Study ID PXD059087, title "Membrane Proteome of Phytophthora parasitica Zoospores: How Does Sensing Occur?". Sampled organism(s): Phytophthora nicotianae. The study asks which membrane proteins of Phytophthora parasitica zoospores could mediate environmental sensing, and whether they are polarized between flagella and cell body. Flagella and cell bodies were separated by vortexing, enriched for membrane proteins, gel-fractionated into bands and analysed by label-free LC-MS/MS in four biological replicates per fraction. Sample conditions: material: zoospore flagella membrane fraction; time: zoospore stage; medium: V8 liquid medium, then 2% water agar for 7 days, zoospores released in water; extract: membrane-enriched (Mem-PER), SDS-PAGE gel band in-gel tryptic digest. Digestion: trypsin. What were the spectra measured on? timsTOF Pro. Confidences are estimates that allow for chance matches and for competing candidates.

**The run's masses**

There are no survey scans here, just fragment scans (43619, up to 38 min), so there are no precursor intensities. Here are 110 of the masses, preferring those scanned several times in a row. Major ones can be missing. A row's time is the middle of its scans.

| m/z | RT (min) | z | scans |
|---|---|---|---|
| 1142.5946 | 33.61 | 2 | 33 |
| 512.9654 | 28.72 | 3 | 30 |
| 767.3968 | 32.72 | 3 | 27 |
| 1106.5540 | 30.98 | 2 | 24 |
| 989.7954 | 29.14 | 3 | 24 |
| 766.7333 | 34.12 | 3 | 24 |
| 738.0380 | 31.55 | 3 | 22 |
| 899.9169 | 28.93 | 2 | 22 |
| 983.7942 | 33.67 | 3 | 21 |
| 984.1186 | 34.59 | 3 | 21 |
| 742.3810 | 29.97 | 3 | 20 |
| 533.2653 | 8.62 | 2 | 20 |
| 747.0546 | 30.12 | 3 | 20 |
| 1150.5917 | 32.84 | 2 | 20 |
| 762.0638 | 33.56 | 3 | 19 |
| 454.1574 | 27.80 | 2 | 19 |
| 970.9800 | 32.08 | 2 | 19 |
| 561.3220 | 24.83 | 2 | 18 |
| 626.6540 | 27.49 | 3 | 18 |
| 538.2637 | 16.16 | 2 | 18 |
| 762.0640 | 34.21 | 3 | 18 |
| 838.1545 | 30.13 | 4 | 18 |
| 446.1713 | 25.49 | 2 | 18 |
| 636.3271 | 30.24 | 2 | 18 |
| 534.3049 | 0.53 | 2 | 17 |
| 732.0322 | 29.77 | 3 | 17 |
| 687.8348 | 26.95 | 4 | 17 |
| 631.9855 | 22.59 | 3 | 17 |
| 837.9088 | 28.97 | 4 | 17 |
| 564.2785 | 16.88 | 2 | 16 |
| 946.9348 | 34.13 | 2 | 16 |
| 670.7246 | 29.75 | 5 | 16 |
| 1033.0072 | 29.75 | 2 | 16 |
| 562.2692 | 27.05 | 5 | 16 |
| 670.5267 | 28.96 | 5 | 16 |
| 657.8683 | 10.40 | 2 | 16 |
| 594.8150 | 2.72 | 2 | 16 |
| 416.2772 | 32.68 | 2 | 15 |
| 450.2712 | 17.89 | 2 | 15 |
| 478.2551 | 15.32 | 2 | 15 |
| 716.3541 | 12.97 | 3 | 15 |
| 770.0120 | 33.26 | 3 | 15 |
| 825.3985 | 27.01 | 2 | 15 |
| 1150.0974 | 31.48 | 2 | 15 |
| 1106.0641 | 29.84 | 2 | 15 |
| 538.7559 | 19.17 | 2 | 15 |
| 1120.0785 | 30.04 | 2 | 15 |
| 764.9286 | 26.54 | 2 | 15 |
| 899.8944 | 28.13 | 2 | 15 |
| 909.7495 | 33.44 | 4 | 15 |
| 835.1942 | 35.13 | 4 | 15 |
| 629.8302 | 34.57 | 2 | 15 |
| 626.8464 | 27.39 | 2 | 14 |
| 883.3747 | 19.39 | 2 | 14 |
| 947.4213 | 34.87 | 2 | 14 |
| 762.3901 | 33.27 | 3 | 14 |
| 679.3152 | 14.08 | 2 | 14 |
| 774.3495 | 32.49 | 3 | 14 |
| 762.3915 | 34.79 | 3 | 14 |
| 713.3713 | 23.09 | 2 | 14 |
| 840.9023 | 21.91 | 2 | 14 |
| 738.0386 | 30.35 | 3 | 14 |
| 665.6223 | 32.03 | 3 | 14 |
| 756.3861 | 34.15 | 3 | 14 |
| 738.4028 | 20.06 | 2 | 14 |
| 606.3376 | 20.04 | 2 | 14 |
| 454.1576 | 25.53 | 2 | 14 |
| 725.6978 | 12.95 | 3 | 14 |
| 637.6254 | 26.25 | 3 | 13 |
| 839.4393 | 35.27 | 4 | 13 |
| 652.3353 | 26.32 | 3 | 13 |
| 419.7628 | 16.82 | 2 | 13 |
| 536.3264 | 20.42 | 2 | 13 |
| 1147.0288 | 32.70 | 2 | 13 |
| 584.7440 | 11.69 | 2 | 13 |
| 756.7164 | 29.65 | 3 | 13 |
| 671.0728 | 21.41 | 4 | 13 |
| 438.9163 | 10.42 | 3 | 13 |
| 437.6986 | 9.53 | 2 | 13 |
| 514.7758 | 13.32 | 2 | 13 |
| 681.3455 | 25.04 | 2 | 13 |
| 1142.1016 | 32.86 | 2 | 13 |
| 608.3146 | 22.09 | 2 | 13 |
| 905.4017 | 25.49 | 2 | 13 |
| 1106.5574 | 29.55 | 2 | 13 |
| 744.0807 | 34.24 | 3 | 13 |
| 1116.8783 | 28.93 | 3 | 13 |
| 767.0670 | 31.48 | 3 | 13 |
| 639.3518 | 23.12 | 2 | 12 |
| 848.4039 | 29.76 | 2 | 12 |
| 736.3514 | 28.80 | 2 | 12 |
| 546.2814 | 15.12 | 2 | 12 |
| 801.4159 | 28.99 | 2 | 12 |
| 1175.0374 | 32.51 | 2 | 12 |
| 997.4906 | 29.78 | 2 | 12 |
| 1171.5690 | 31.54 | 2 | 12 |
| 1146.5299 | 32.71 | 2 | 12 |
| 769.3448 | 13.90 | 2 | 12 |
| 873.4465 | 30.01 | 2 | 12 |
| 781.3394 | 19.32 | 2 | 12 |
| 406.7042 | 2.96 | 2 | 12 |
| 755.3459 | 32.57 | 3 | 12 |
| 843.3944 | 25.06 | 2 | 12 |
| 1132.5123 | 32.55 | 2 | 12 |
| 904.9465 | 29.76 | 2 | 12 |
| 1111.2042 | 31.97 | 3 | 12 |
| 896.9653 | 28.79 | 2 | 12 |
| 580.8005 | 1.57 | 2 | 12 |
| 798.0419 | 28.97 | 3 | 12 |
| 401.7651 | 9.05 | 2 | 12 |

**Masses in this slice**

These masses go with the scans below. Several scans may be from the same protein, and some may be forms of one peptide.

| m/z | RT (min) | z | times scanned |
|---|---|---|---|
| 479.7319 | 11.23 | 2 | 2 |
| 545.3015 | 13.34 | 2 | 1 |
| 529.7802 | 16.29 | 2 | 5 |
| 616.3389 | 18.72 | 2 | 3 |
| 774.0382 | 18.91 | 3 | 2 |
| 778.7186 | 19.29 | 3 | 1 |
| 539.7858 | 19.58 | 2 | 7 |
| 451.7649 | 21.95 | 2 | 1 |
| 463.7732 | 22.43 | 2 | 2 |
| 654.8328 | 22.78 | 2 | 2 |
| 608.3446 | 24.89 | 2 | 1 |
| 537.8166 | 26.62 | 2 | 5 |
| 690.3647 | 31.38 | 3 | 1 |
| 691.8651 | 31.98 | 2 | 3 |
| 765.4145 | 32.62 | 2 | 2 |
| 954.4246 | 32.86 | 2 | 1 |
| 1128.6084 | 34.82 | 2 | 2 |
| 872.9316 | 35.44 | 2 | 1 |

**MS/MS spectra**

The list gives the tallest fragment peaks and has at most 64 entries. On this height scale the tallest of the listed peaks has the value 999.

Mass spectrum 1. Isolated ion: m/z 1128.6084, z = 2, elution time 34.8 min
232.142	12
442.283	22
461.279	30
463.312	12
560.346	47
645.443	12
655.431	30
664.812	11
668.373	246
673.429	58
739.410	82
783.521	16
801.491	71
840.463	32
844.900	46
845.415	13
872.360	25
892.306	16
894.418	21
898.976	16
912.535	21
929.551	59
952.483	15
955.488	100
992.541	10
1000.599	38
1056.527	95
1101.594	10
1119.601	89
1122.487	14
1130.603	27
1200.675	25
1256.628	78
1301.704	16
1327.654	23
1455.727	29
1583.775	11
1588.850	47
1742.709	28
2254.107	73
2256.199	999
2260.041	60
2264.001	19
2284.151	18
Assigned peaks: 232.142 (y2+); 442.283 (y4+); 668.373 (y6+); 739.410 (y7+); 840.463 (y8+); 955.488 (y9+); 1056.527 (y10+); 1256.628 (y12+); 1327.654 (y13+); 1455.727 (y14+); 1583.775 (y15+); 461.279 (b4+); 560.346 (b5+); 673.429 (b6+); 801.491 (b7+); 929.551 (b8+); 1000.599 (b9+); 1200.675 (b11+); 1301.704 (b12+); 1588.850 (b15+); 655.431 (b6-H2O+); 912.535 (b8-NH3+); 1119.601 (p-H2O++); 2256.199 (p+)
Best match: FTIVVLQQAEATDTAPEPIGR, probability 99%

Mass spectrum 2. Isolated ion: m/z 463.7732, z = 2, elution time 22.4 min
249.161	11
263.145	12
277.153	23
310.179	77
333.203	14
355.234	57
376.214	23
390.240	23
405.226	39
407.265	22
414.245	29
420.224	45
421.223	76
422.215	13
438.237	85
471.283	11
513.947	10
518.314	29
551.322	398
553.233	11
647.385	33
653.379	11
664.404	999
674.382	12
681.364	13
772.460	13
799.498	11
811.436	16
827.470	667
Assigned peaks: 310.179 (y2+); 438.237 (y3+); 551.322 (y4+); 664.404 (y5+); 827.470 (y6+); 414.245 (y6++); 263.145 (b2+); 420.224 (y3-H2O+); 647.385 (y5-NH3+); 355.234 (int ILQ); 390.240 (int YIL)
Best match: VYILQYK, probability 98%

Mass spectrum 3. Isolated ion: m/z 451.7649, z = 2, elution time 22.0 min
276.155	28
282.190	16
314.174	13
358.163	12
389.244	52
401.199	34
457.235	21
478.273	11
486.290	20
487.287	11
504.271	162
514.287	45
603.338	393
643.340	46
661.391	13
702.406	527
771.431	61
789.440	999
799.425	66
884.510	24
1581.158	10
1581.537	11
Assigned peaks: 276.155 (y2+); 389.244 (y3+); 504.271 (y4+); 603.338 (y5+); 702.406 (y6+); 789.440 (y7+); 514.287 (b5+); 771.431 (y7-H2O+); 314.174 (int VVD); 358.163 (int DIE); 457.235 (int VDIE)
Best match: LSVVDIEK, probability 99%

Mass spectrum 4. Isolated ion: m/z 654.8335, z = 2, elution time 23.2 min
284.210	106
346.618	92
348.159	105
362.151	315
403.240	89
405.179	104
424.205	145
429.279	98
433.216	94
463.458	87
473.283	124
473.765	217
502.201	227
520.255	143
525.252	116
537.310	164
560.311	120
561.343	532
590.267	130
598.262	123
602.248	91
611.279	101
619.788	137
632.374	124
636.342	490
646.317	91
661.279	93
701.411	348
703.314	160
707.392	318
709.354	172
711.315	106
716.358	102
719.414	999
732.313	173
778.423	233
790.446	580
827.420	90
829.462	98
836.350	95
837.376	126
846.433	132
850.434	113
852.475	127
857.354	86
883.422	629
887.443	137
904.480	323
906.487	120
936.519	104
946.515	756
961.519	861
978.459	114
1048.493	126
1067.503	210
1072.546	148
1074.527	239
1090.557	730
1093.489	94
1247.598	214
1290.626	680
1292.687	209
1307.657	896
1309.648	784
Assigned peaks: 561.343 (y5+); 632.374 (y6+); 719.414 (y7+); 790.446 (y8+); 904.480 (y9+); 961.519 (y10+); 1090.557 (y11+); 348.159 (b3+); 405.179 (b4+); 590.267 (b6+); 701.411 (y7-H2O+); 1072.546 (y11-H2O+); 502.201 (b5-NH3+); 646.317 (p-NH3++)
Best match: AFEGNASAPGFIK, probability 99%

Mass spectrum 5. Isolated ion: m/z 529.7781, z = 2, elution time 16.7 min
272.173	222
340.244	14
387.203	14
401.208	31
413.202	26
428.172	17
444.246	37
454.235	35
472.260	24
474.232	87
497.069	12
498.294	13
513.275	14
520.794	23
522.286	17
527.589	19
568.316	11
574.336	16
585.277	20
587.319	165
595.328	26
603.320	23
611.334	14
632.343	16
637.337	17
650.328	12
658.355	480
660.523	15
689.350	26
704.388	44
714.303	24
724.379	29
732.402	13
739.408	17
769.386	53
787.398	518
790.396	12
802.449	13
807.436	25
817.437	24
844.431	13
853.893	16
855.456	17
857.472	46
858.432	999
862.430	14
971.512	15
Assigned peaks: 272.173 (y2+); 387.203 (y3+); 474.232 (y4+); 587.319 (y5+); 658.355 (y6+); 858.432 (y8+); 971.512 (y9+); 401.208 (b4+); 787.398 (b8+); 454.235 (b5-H2O+); 769.386 (b8-H2O+); 413.202 (int ISDP)
Best match: SIAEAISDPR, probability 99%

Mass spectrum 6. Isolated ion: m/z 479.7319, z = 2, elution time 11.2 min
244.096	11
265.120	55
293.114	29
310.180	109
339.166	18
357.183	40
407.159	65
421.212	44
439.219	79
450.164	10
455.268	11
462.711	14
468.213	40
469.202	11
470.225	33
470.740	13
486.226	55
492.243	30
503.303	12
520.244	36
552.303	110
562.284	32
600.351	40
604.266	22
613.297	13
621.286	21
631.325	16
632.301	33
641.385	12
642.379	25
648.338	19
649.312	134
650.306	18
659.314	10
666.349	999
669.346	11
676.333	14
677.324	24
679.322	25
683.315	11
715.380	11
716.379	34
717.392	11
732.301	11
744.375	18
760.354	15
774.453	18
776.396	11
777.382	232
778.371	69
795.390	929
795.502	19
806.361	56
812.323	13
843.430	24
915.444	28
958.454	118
Assigned peaks: 310.180 (y2+); 439.219 (y3+); 552.303 (y4+); 666.349 (y5+); 795.390 (y6+); 293.114 (b2+); 407.159 (b3+); 520.244 (b4+); 421.212 (y3-H2O+); 648.338 (y5-H2O+); 649.312 (y5-NH3+); 777.382 (y6-H2O+); 778.371 (y6-NH3+); 265.120 (a2+); 958.454 (p+); 244.096 (int EN)
Best match: YENLEYK, probability 99%

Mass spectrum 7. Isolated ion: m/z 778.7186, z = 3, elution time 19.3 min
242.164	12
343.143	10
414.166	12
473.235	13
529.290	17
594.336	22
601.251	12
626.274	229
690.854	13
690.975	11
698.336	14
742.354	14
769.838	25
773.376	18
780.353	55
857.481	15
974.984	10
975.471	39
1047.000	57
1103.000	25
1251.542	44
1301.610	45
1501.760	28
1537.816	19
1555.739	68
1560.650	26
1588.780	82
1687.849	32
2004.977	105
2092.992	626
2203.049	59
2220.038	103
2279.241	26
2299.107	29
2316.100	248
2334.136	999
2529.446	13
Assigned peaks: 857.481 (y8+); 529.290 (y10++); 1301.610 (y12+); 1501.760 (y14+); 1588.780 (y15+); 1687.849 (y16+); 974.984 (y18++); 2092.992 (y20+); 1047.000 (y20++); 698.336 (y20+++); 473.235 (b5+); 2203.049 (y21-H2O+); 2334.136 (p+)
Best match: LQSGSC[Propionamide]VSLSEDAEGEGKPTLR, probability 40%

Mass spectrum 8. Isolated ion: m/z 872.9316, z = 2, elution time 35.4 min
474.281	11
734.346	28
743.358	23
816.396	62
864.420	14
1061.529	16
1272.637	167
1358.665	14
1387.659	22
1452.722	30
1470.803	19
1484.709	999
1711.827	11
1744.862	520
Assigned peaks: 474.281 (y3+); 1061.529 (y8+); 1272.637 (y10+); 1387.659 (y11+); 1484.709 (y12+); 816.396 (y13++); 734.346 (y12-NH3++); 864.420 (p-NH3++); 1744.862 (p+)
Best match: LFPDPNESEIEWLR, probability 90%

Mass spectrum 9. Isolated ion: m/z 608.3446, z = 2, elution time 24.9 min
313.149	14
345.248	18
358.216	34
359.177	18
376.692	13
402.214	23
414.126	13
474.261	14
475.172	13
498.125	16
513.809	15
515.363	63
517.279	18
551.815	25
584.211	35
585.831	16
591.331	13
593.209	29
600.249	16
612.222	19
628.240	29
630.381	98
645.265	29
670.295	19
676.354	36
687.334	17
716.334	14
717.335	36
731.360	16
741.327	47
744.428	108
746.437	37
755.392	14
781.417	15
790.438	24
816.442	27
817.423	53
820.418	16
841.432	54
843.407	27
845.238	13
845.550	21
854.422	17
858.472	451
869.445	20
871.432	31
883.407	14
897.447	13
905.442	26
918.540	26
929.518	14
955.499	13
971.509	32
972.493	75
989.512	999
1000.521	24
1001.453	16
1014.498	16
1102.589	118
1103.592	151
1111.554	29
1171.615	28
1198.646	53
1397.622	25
Assigned peaks: 345.248 (y3+); 515.363 (y5+); 630.381 (y6+); 744.428 (y7+); 858.472 (y8+); 989.512 (y9+); 1102.589 (y10+); 358.216 (b3+); 871.432 (b8+); 841.432 (y8-NH3+); 971.509 (y9-H2O+); 972.493 (y9-NH3+); 741.327 (b7-NH3+); 854.422 (b8-NH3+); 359.177 (int LMN); 1103.592 (y10+ iso1)
Best match: ILMNNDGIVVK, probability 99%

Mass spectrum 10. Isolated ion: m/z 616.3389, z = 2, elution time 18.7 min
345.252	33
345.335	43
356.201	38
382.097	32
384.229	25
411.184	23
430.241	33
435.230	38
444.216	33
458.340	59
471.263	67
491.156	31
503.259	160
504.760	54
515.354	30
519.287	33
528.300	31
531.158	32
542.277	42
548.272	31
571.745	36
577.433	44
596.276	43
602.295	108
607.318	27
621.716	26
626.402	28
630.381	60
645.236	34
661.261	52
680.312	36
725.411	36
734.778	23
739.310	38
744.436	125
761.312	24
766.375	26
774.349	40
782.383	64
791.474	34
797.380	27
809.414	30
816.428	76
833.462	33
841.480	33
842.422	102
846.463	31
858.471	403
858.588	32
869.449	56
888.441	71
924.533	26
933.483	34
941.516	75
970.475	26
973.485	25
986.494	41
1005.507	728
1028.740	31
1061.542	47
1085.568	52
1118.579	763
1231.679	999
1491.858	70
Compared with scan 9, this peptide measures about 15.99 Da heavier. The peaks in common include scan 9's y3+, y5+, y6+, y7+ and y8+. Shifted by that mass: that scan's y9+ to 1005.507, y10+ to 1118.579.
Assigned peaks: 345.252 (y3+); 458.340 (y4+); 515.354 (y5+); 630.381 (y6+); 744.436 (y7+); 858.471 (y8+); 1005.507 (y9+); 503.259 (y9++); 1118.579 (y10+); 602.295 (b5+); 774.349 (b7+); 986.494 (b9+); 1085.568 (b10+); 356.201 (b3-H2O+); 1231.679 (p+); 491.156 (int M[Oxidation]NND)
Best match: ILM[Oxidation]NNDGIVVK, probability 99%

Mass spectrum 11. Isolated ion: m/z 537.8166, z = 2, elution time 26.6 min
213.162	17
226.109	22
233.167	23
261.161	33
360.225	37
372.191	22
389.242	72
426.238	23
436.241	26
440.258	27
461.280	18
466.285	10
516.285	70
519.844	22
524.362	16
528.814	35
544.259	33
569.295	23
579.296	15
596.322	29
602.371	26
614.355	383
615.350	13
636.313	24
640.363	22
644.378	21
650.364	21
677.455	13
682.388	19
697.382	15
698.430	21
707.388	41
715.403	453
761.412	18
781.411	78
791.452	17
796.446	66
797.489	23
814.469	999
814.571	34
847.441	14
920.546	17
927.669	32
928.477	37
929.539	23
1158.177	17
Assigned peaks: 389.242 (y3+); 614.355 (y5+); 715.403 (y6+); 814.469 (y7+); 261.161 (b2+); 461.280 (b4+); 233.167 (a2+); 528.814 (p-H2O++); 213.162 (int LV); 426.238 (int VTPQ)
Best match: FLVTPQLEK, probability 99%

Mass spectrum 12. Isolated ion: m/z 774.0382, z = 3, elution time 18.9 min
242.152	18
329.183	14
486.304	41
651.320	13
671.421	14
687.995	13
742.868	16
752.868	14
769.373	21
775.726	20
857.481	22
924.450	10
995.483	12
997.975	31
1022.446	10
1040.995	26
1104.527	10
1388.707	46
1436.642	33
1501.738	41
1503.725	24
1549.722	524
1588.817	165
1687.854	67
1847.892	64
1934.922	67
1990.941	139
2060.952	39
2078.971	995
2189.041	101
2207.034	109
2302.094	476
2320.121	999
Assigned peaks: 486.304 (y4+); 671.421 (y6+); 857.481 (y8+); 651.320 (y12++); 1501.738 (y14+); 1687.854 (y16+); 1847.892 (y17+); 924.450 (y17++); 1934.922 (y18+); 2078.971 (y20+); 2207.034 (y21+); 242.152 (b2+); 329.183 (b3+); 742.868 (y14-NH3++); 2060.952 (y20-H2O+); 2189.041 (y21-H2O+); 2320.121 (p+)
Best match: LQSGSC[Carbamidomethyl]VSLSEDAEGEGKPTLR, probability 99%

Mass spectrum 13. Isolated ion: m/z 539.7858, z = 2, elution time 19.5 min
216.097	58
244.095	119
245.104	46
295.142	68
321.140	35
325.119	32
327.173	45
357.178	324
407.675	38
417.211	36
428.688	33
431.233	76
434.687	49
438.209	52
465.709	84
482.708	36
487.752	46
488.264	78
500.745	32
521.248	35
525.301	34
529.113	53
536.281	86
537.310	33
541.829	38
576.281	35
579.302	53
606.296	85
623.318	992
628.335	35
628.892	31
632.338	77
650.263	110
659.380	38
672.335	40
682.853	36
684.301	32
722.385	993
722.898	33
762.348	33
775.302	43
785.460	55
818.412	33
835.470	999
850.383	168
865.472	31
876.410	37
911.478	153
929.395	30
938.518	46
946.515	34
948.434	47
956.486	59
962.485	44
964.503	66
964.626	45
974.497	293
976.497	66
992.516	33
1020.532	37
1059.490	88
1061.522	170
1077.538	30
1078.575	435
Assigned peaks: 536.281 (y5+); 623.318 (y6+); 722.385 (y7+); 835.470 (y8+); 964.503 (y9+); 244.095 (b2+); 357.178 (b3+); 606.296 (y6-NH3+); 946.515 (y9-H2O+); 672.335 (b6-H2O+); 216.097 (a2+)
Best match: NELVSFNAGK, probability 99%

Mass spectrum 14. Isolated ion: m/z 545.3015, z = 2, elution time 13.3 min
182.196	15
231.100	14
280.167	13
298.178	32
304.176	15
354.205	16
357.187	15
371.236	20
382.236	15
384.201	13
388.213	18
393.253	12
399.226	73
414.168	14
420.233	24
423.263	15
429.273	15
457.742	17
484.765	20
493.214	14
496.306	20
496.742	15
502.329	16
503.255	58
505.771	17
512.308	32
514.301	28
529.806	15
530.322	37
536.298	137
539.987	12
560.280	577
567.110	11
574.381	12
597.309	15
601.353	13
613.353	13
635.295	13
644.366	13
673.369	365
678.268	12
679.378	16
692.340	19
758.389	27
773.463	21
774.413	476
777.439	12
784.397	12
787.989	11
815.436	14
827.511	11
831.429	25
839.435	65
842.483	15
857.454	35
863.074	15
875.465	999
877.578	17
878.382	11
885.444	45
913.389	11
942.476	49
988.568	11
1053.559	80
Assigned peaks: 503.255 (y4+); 560.280 (y5+); 673.369 (y6+); 774.413 (y7+); 875.465 (y8+); 530.322 (b5+); 357.187 (y3-NH3+); 857.454 (y8-H2O+); 298.178 (b3-H2O+); 399.226 (b4-H2O+); 512.308 (b5-H2O+); 502.329 (a5+); 536.298 (p-H2O++); 429.273 (int LTTL)
Best match: TLTTLGEQAR, probability 99%

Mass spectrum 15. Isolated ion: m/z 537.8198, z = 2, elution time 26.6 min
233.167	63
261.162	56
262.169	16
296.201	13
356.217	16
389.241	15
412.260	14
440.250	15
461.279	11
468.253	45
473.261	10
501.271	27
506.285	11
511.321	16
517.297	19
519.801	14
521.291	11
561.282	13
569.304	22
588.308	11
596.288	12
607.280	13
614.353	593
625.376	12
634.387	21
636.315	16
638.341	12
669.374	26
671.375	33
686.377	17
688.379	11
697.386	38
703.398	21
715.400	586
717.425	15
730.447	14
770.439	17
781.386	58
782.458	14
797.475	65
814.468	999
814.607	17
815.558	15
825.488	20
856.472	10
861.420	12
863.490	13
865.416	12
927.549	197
Same precursor as scan 11 and at about the same time. Recurring here: that scan's b2+, b4+, y3+, y5+, y6+ and y7+.
Assigned peaks: 389.241 (y3+); 517.297 (y4+); 614.353 (y5+); 715.400 (y6+); 814.468 (y7+); 927.549 (y8+); 261.162 (b2+); 461.279 (b4+); 686.377 (b6+); 697.386 (y6-H2O+); 669.374 (b6-NH3+); 782.458 (b7-NH3+); 233.167 (a2+); 440.250 (int TPQL)
Best match: FLVTPQLEK, probability 99%

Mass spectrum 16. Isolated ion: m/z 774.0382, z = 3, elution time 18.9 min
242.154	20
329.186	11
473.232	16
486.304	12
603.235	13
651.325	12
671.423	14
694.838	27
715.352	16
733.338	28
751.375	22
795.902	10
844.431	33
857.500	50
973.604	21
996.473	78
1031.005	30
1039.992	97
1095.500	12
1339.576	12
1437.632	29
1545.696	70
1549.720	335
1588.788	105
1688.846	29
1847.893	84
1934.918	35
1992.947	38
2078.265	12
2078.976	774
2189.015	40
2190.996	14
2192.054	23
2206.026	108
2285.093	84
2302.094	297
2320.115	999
The same precursor as scan 12 and at about the same time. Shared peaks include scan 12's b3+, y4+, y6+, y8+, y12++, y17+, y18+ and y20+.
Assigned peaks: 486.304 (y4+); 671.423 (y6+); 857.500 (y8+); 651.325 (y12++); 694.838 (y13++); 751.375 (y14++); 1588.788 (y15+); 844.431 (y16++); 1847.893 (y17+); 1934.918 (y18+); 996.473 (y19++); 2078.976 (y20+); 1039.992 (y20++); 242.154 (b2+); 329.186 (b3+); 473.232 (b5+); 2189.015 (y21-H2O+); 1095.500 (y21-NH3++); 2320.115 (p+)
Best match: LQSGSC[Carbamidomethyl]VSLSEDAEGEGKPTLR, probability 99%

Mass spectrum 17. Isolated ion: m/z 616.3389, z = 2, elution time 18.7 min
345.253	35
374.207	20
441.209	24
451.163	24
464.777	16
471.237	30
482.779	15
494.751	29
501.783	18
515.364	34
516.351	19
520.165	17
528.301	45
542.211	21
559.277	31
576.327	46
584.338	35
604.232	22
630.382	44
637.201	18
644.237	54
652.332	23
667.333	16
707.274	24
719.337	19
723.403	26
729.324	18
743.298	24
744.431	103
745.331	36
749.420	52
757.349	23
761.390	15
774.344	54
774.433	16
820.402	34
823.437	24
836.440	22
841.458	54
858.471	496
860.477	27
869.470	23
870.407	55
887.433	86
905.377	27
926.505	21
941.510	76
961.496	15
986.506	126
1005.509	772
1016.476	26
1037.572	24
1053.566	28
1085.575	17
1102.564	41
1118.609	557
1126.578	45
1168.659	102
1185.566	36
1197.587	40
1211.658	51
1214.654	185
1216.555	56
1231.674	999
The same precursor as scan 10 and at about the same time. Shared peaks include scan 10's b9+, b10+, y3+, y5+, y6+, y7+, y8+ and y9+.
Assigned peaks: 345.253 (y3+); 515.364 (y5+); 630.382 (y6+); 744.431 (y7+); 858.471 (y8+); 1005.509 (y9+); 1118.609 (y10+); 374.207 (b3+); 774.344 (b7+); 887.433 (b8+); 986.506 (b9+); 1085.575 (b10+); 841.458 (y8-NH3+); 941.510 (y9-CH4SO+); 494.751 (y9-NH3++); 471.237 (b4-NH3+); 823.437 (b8-CH4SO+); 870.407 (b8-NH3+); 1231.674 (p+)
Best match: ILM[Oxidation]NNDGIVVK, probability 99%

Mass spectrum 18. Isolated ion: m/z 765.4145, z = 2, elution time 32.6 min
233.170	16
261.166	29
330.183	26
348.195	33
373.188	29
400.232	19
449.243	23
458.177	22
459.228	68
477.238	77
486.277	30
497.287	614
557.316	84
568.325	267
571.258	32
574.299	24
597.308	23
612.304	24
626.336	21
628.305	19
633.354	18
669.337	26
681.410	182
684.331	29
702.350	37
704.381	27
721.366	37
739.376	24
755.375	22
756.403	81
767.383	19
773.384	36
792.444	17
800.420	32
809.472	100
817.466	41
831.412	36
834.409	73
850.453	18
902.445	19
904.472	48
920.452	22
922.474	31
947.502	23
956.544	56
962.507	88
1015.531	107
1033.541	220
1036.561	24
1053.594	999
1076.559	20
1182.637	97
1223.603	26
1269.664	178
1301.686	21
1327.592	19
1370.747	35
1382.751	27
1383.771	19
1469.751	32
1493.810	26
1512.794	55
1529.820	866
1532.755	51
Assigned peaks: 400.232 (y3+); 497.287 (y4+); 568.325 (y5+); 681.410 (y6+); 809.472 (y7+); 956.544 (y8+); 1053.594 (y9+); 1182.637 (y10+); 1269.664 (y11+); 1382.751 (y12+); 348.195 (b3+); 477.238 (b4+); 721.366 (b6+); 962.507 (b8+); 1033.541 (b9+); 792.444 (y7-NH3+); 1036.561 (y9-NH3+); 626.336 (y11-H2O++); 330.183 (b3-H2O+); 459.228 (b4-H2O+); 831.412 (b7-H2O+); 1015.531 (b9-H2O+); 233.170 (a2+); 449.243 (a4+); 756.403 (p-H2O++); 1529.820 (p+); 373.188 (int PFQ); 486.277 (int PFQL); 557.316 (int PFQLA)
Best match: FLSEPFQLAPPQR, probability 99%

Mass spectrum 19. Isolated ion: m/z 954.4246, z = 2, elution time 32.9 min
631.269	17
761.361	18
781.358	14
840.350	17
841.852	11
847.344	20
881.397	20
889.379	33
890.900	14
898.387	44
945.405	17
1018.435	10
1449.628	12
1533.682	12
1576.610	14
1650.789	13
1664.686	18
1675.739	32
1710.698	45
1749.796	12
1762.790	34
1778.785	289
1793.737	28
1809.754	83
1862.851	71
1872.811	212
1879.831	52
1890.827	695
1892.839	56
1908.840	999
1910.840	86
Assigned peaks: -
Best match: no peptide assigned

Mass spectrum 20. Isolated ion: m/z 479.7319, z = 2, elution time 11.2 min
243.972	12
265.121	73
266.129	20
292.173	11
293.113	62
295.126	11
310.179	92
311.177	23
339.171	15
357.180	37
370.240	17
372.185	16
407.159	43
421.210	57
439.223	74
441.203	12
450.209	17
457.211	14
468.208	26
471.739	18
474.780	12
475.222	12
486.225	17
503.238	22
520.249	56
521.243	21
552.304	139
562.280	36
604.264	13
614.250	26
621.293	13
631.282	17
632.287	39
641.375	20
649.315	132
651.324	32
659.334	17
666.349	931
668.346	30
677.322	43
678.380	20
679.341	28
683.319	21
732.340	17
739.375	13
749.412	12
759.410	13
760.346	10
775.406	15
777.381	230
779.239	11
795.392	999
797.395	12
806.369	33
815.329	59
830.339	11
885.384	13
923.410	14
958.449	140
The same precursor as scan 6 and at about the same time. The peaks in common include that scan's b2+, b3+, b4+, y2+, y3+, y4+, y5+ and y6+.
Assigned peaks: 310.179 (y2+); 439.223 (y3+); 552.304 (y4+); 666.349 (y5+); 795.392 (y6+); 293.113 (b2+); 407.159 (b3+); 520.249 (b4+); 421.210 (y3-H2O+); 649.315 (y5-NH3+); 777.381 (y6-H2O+); 631.282 (b5-H2O+); 265.121 (a2+); 339.171 (int ENL-H2O); 357.180 (int ENL); 486.225 (int ENLE)
Best match: YENLEYK, probability 99%

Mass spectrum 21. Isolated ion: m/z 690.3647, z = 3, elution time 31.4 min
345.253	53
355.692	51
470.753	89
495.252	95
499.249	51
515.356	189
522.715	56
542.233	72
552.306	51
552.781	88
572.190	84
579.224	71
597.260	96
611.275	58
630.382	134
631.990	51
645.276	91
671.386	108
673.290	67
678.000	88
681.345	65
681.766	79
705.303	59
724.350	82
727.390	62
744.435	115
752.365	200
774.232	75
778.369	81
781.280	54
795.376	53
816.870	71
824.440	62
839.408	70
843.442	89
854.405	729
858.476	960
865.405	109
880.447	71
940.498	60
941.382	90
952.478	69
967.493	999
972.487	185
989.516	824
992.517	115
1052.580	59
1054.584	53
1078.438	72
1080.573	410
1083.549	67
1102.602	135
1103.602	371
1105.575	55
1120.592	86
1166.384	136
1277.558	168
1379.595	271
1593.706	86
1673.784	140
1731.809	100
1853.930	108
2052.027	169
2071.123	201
Compared with scan 9, this peptide measures about 853.40 Da heavier. The peaks in common include scan 9's y3+, y5+, y6+, y7+, y8+, y9+ and y10+.
Assigned peaks: 345.253 (y3+); 515.356 (y5+); 630.382 (y6+); 744.435 (y7+); 858.476 (y8+); 989.516 (y9+); 495.252 (y9++); 1102.602 (y10+); 1853.930 (y17+); 854.405 (b8+); 967.493 (b9+); 1080.573 (b10+); 727.390 (y7-NH3+); 972.487 (y9-NH3+); 1593.706 (b15-H2O+); 1052.580 (a10+)
Best match: SKPGFSSYILMNNDGIVVK, probability 99%

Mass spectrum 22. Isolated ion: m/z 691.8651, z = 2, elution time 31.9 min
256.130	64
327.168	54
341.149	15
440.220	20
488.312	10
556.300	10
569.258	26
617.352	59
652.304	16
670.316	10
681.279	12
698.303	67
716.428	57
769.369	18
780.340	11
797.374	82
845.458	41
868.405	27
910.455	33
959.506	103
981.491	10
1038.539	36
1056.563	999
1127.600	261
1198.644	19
Assigned peaks: 488.312 (y4+); 617.352 (y5+); 716.428 (y6+); 845.458 (y7+); 959.506 (y8+); 1056.563 (y9+); 1127.600 (y10+); 1198.644 (y11+); 256.130 (b3+); 327.168 (b4+); 1038.539 (y9-H2O+); 341.149 (int PNE); 569.258 (int PNEVE); 698.303 (int PNEVEE)
Best match: [Acetyl]-AAAAPNEVEEVIK, probability 99%

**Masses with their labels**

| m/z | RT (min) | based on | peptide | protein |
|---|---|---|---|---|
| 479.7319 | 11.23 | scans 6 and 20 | YENLEYK | Roadblock/LAMTOR2 domain-containing protein (W2P021) |
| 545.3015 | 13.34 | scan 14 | TLTTLGEQAR | Dihydrolipoamide acetyltransferase component of pyruvate dehydrogenase complex (W2P1T4) |
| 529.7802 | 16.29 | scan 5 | SIAEAISDPR | Dihydrolipoamide acetyltransferase component of pyruvate dehydrogenase complex (W2P1T4) |
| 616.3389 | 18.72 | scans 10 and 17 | ILM[Oxidation]NNDGIVVK | Roadblock/LAMTOR2 domain-containing protein (W2P021) |
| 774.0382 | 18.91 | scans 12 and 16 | LQSGSC[Carbamidomethyl]VSLSEDAEGEGKPTLR | Radial spoke head protein 4 A (W2KSV1) |
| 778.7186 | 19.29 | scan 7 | LQSGSC[Propionamide]VSLSEDAEGEGKPTLR (only a guess) | Radial spoke head protein 4 A (W2KSV1), if the peptide is right |
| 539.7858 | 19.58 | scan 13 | NELVSFNAGK | Proteasomal ubiquitin receptor ADRM1 (A0A0W8C9E4) |
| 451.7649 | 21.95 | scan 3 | LSVVDIEK | Dihydrolipoamide acetyltransferase component of pyruvate dehydrogenase complex (W2P1T4) |
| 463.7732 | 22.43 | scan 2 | VYILQYK | Proteasomal ubiquitin receptor ADRM1 (A0A0W8C9E4) |
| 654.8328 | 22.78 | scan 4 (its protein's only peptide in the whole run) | AFEGNASAPGFIK | Calmodulin (A0A0W8E003) (rests on one peptide) |
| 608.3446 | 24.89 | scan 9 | ILMNNDGIVVK | Roadblock/LAMTOR2 domain-containing protein (W2P021) |
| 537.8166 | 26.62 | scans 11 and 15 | FLVTPQLEK | Proteasomal ubiquitin receptor ADRM1 (A0A0W8C9E4) |
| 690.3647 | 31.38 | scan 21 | SKPGFSSYILMNNDGIVVK | Roadblock/LAMTOR2 domain-containing protein (W2P021) |
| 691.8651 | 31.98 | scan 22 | [Acetyl]-AAAAPNEVEEVIK | Roadblock/LAMTOR2 domain-containing protein (W2P021) |
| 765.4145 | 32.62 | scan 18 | FLSEPFQLAPPQR | Radial spoke head protein 4 A (W2KSV1) |
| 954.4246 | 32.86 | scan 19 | unknown | - |
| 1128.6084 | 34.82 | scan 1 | FTIVVLQQAEATDTAPEPIGR | Roadblock/LAMTOR2 domain-containing protein (W2P021) |
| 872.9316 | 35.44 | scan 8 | LFPDPNESEIEWLR | Roadblock/LAMTOR2 domain-containing protein (W2P021) |

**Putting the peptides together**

- Scans 1, 6, 8, 9, 10, 17, 20, 21 and 22: 6 peptides of Roadblock/LAMTOR2 domain-containing protein (L914_02474, W2P021). These scans cover residues 2-14, 18-43, 66-79 and 95-115 of its 135 residues.
- Scans 2, 11, 13 and 15: 3 peptides of Proteasomal ubiquitin receptor ADRM1 (AM587_10009006, A0A0W8C9E4). These scans cover residues 21-30, 41-49 and 99-105 of its 463 residues.
- Scans 3, 5 and 14: 3 peptides of Dihydrolipoamide acetyltransferase component of pyruvate dehydrogenase complex (L914_02040, W2P1T4). These scans cover residues 430-447 and 530-539 of its 545 residues.
- Scans 12, 16 and 18: 2 peptides of Radial spoke head protein 4 A (AM587_10014314, W2KSV1). These scans cover residues 391-425 of its 447 residues. Scan 7 may belong here too.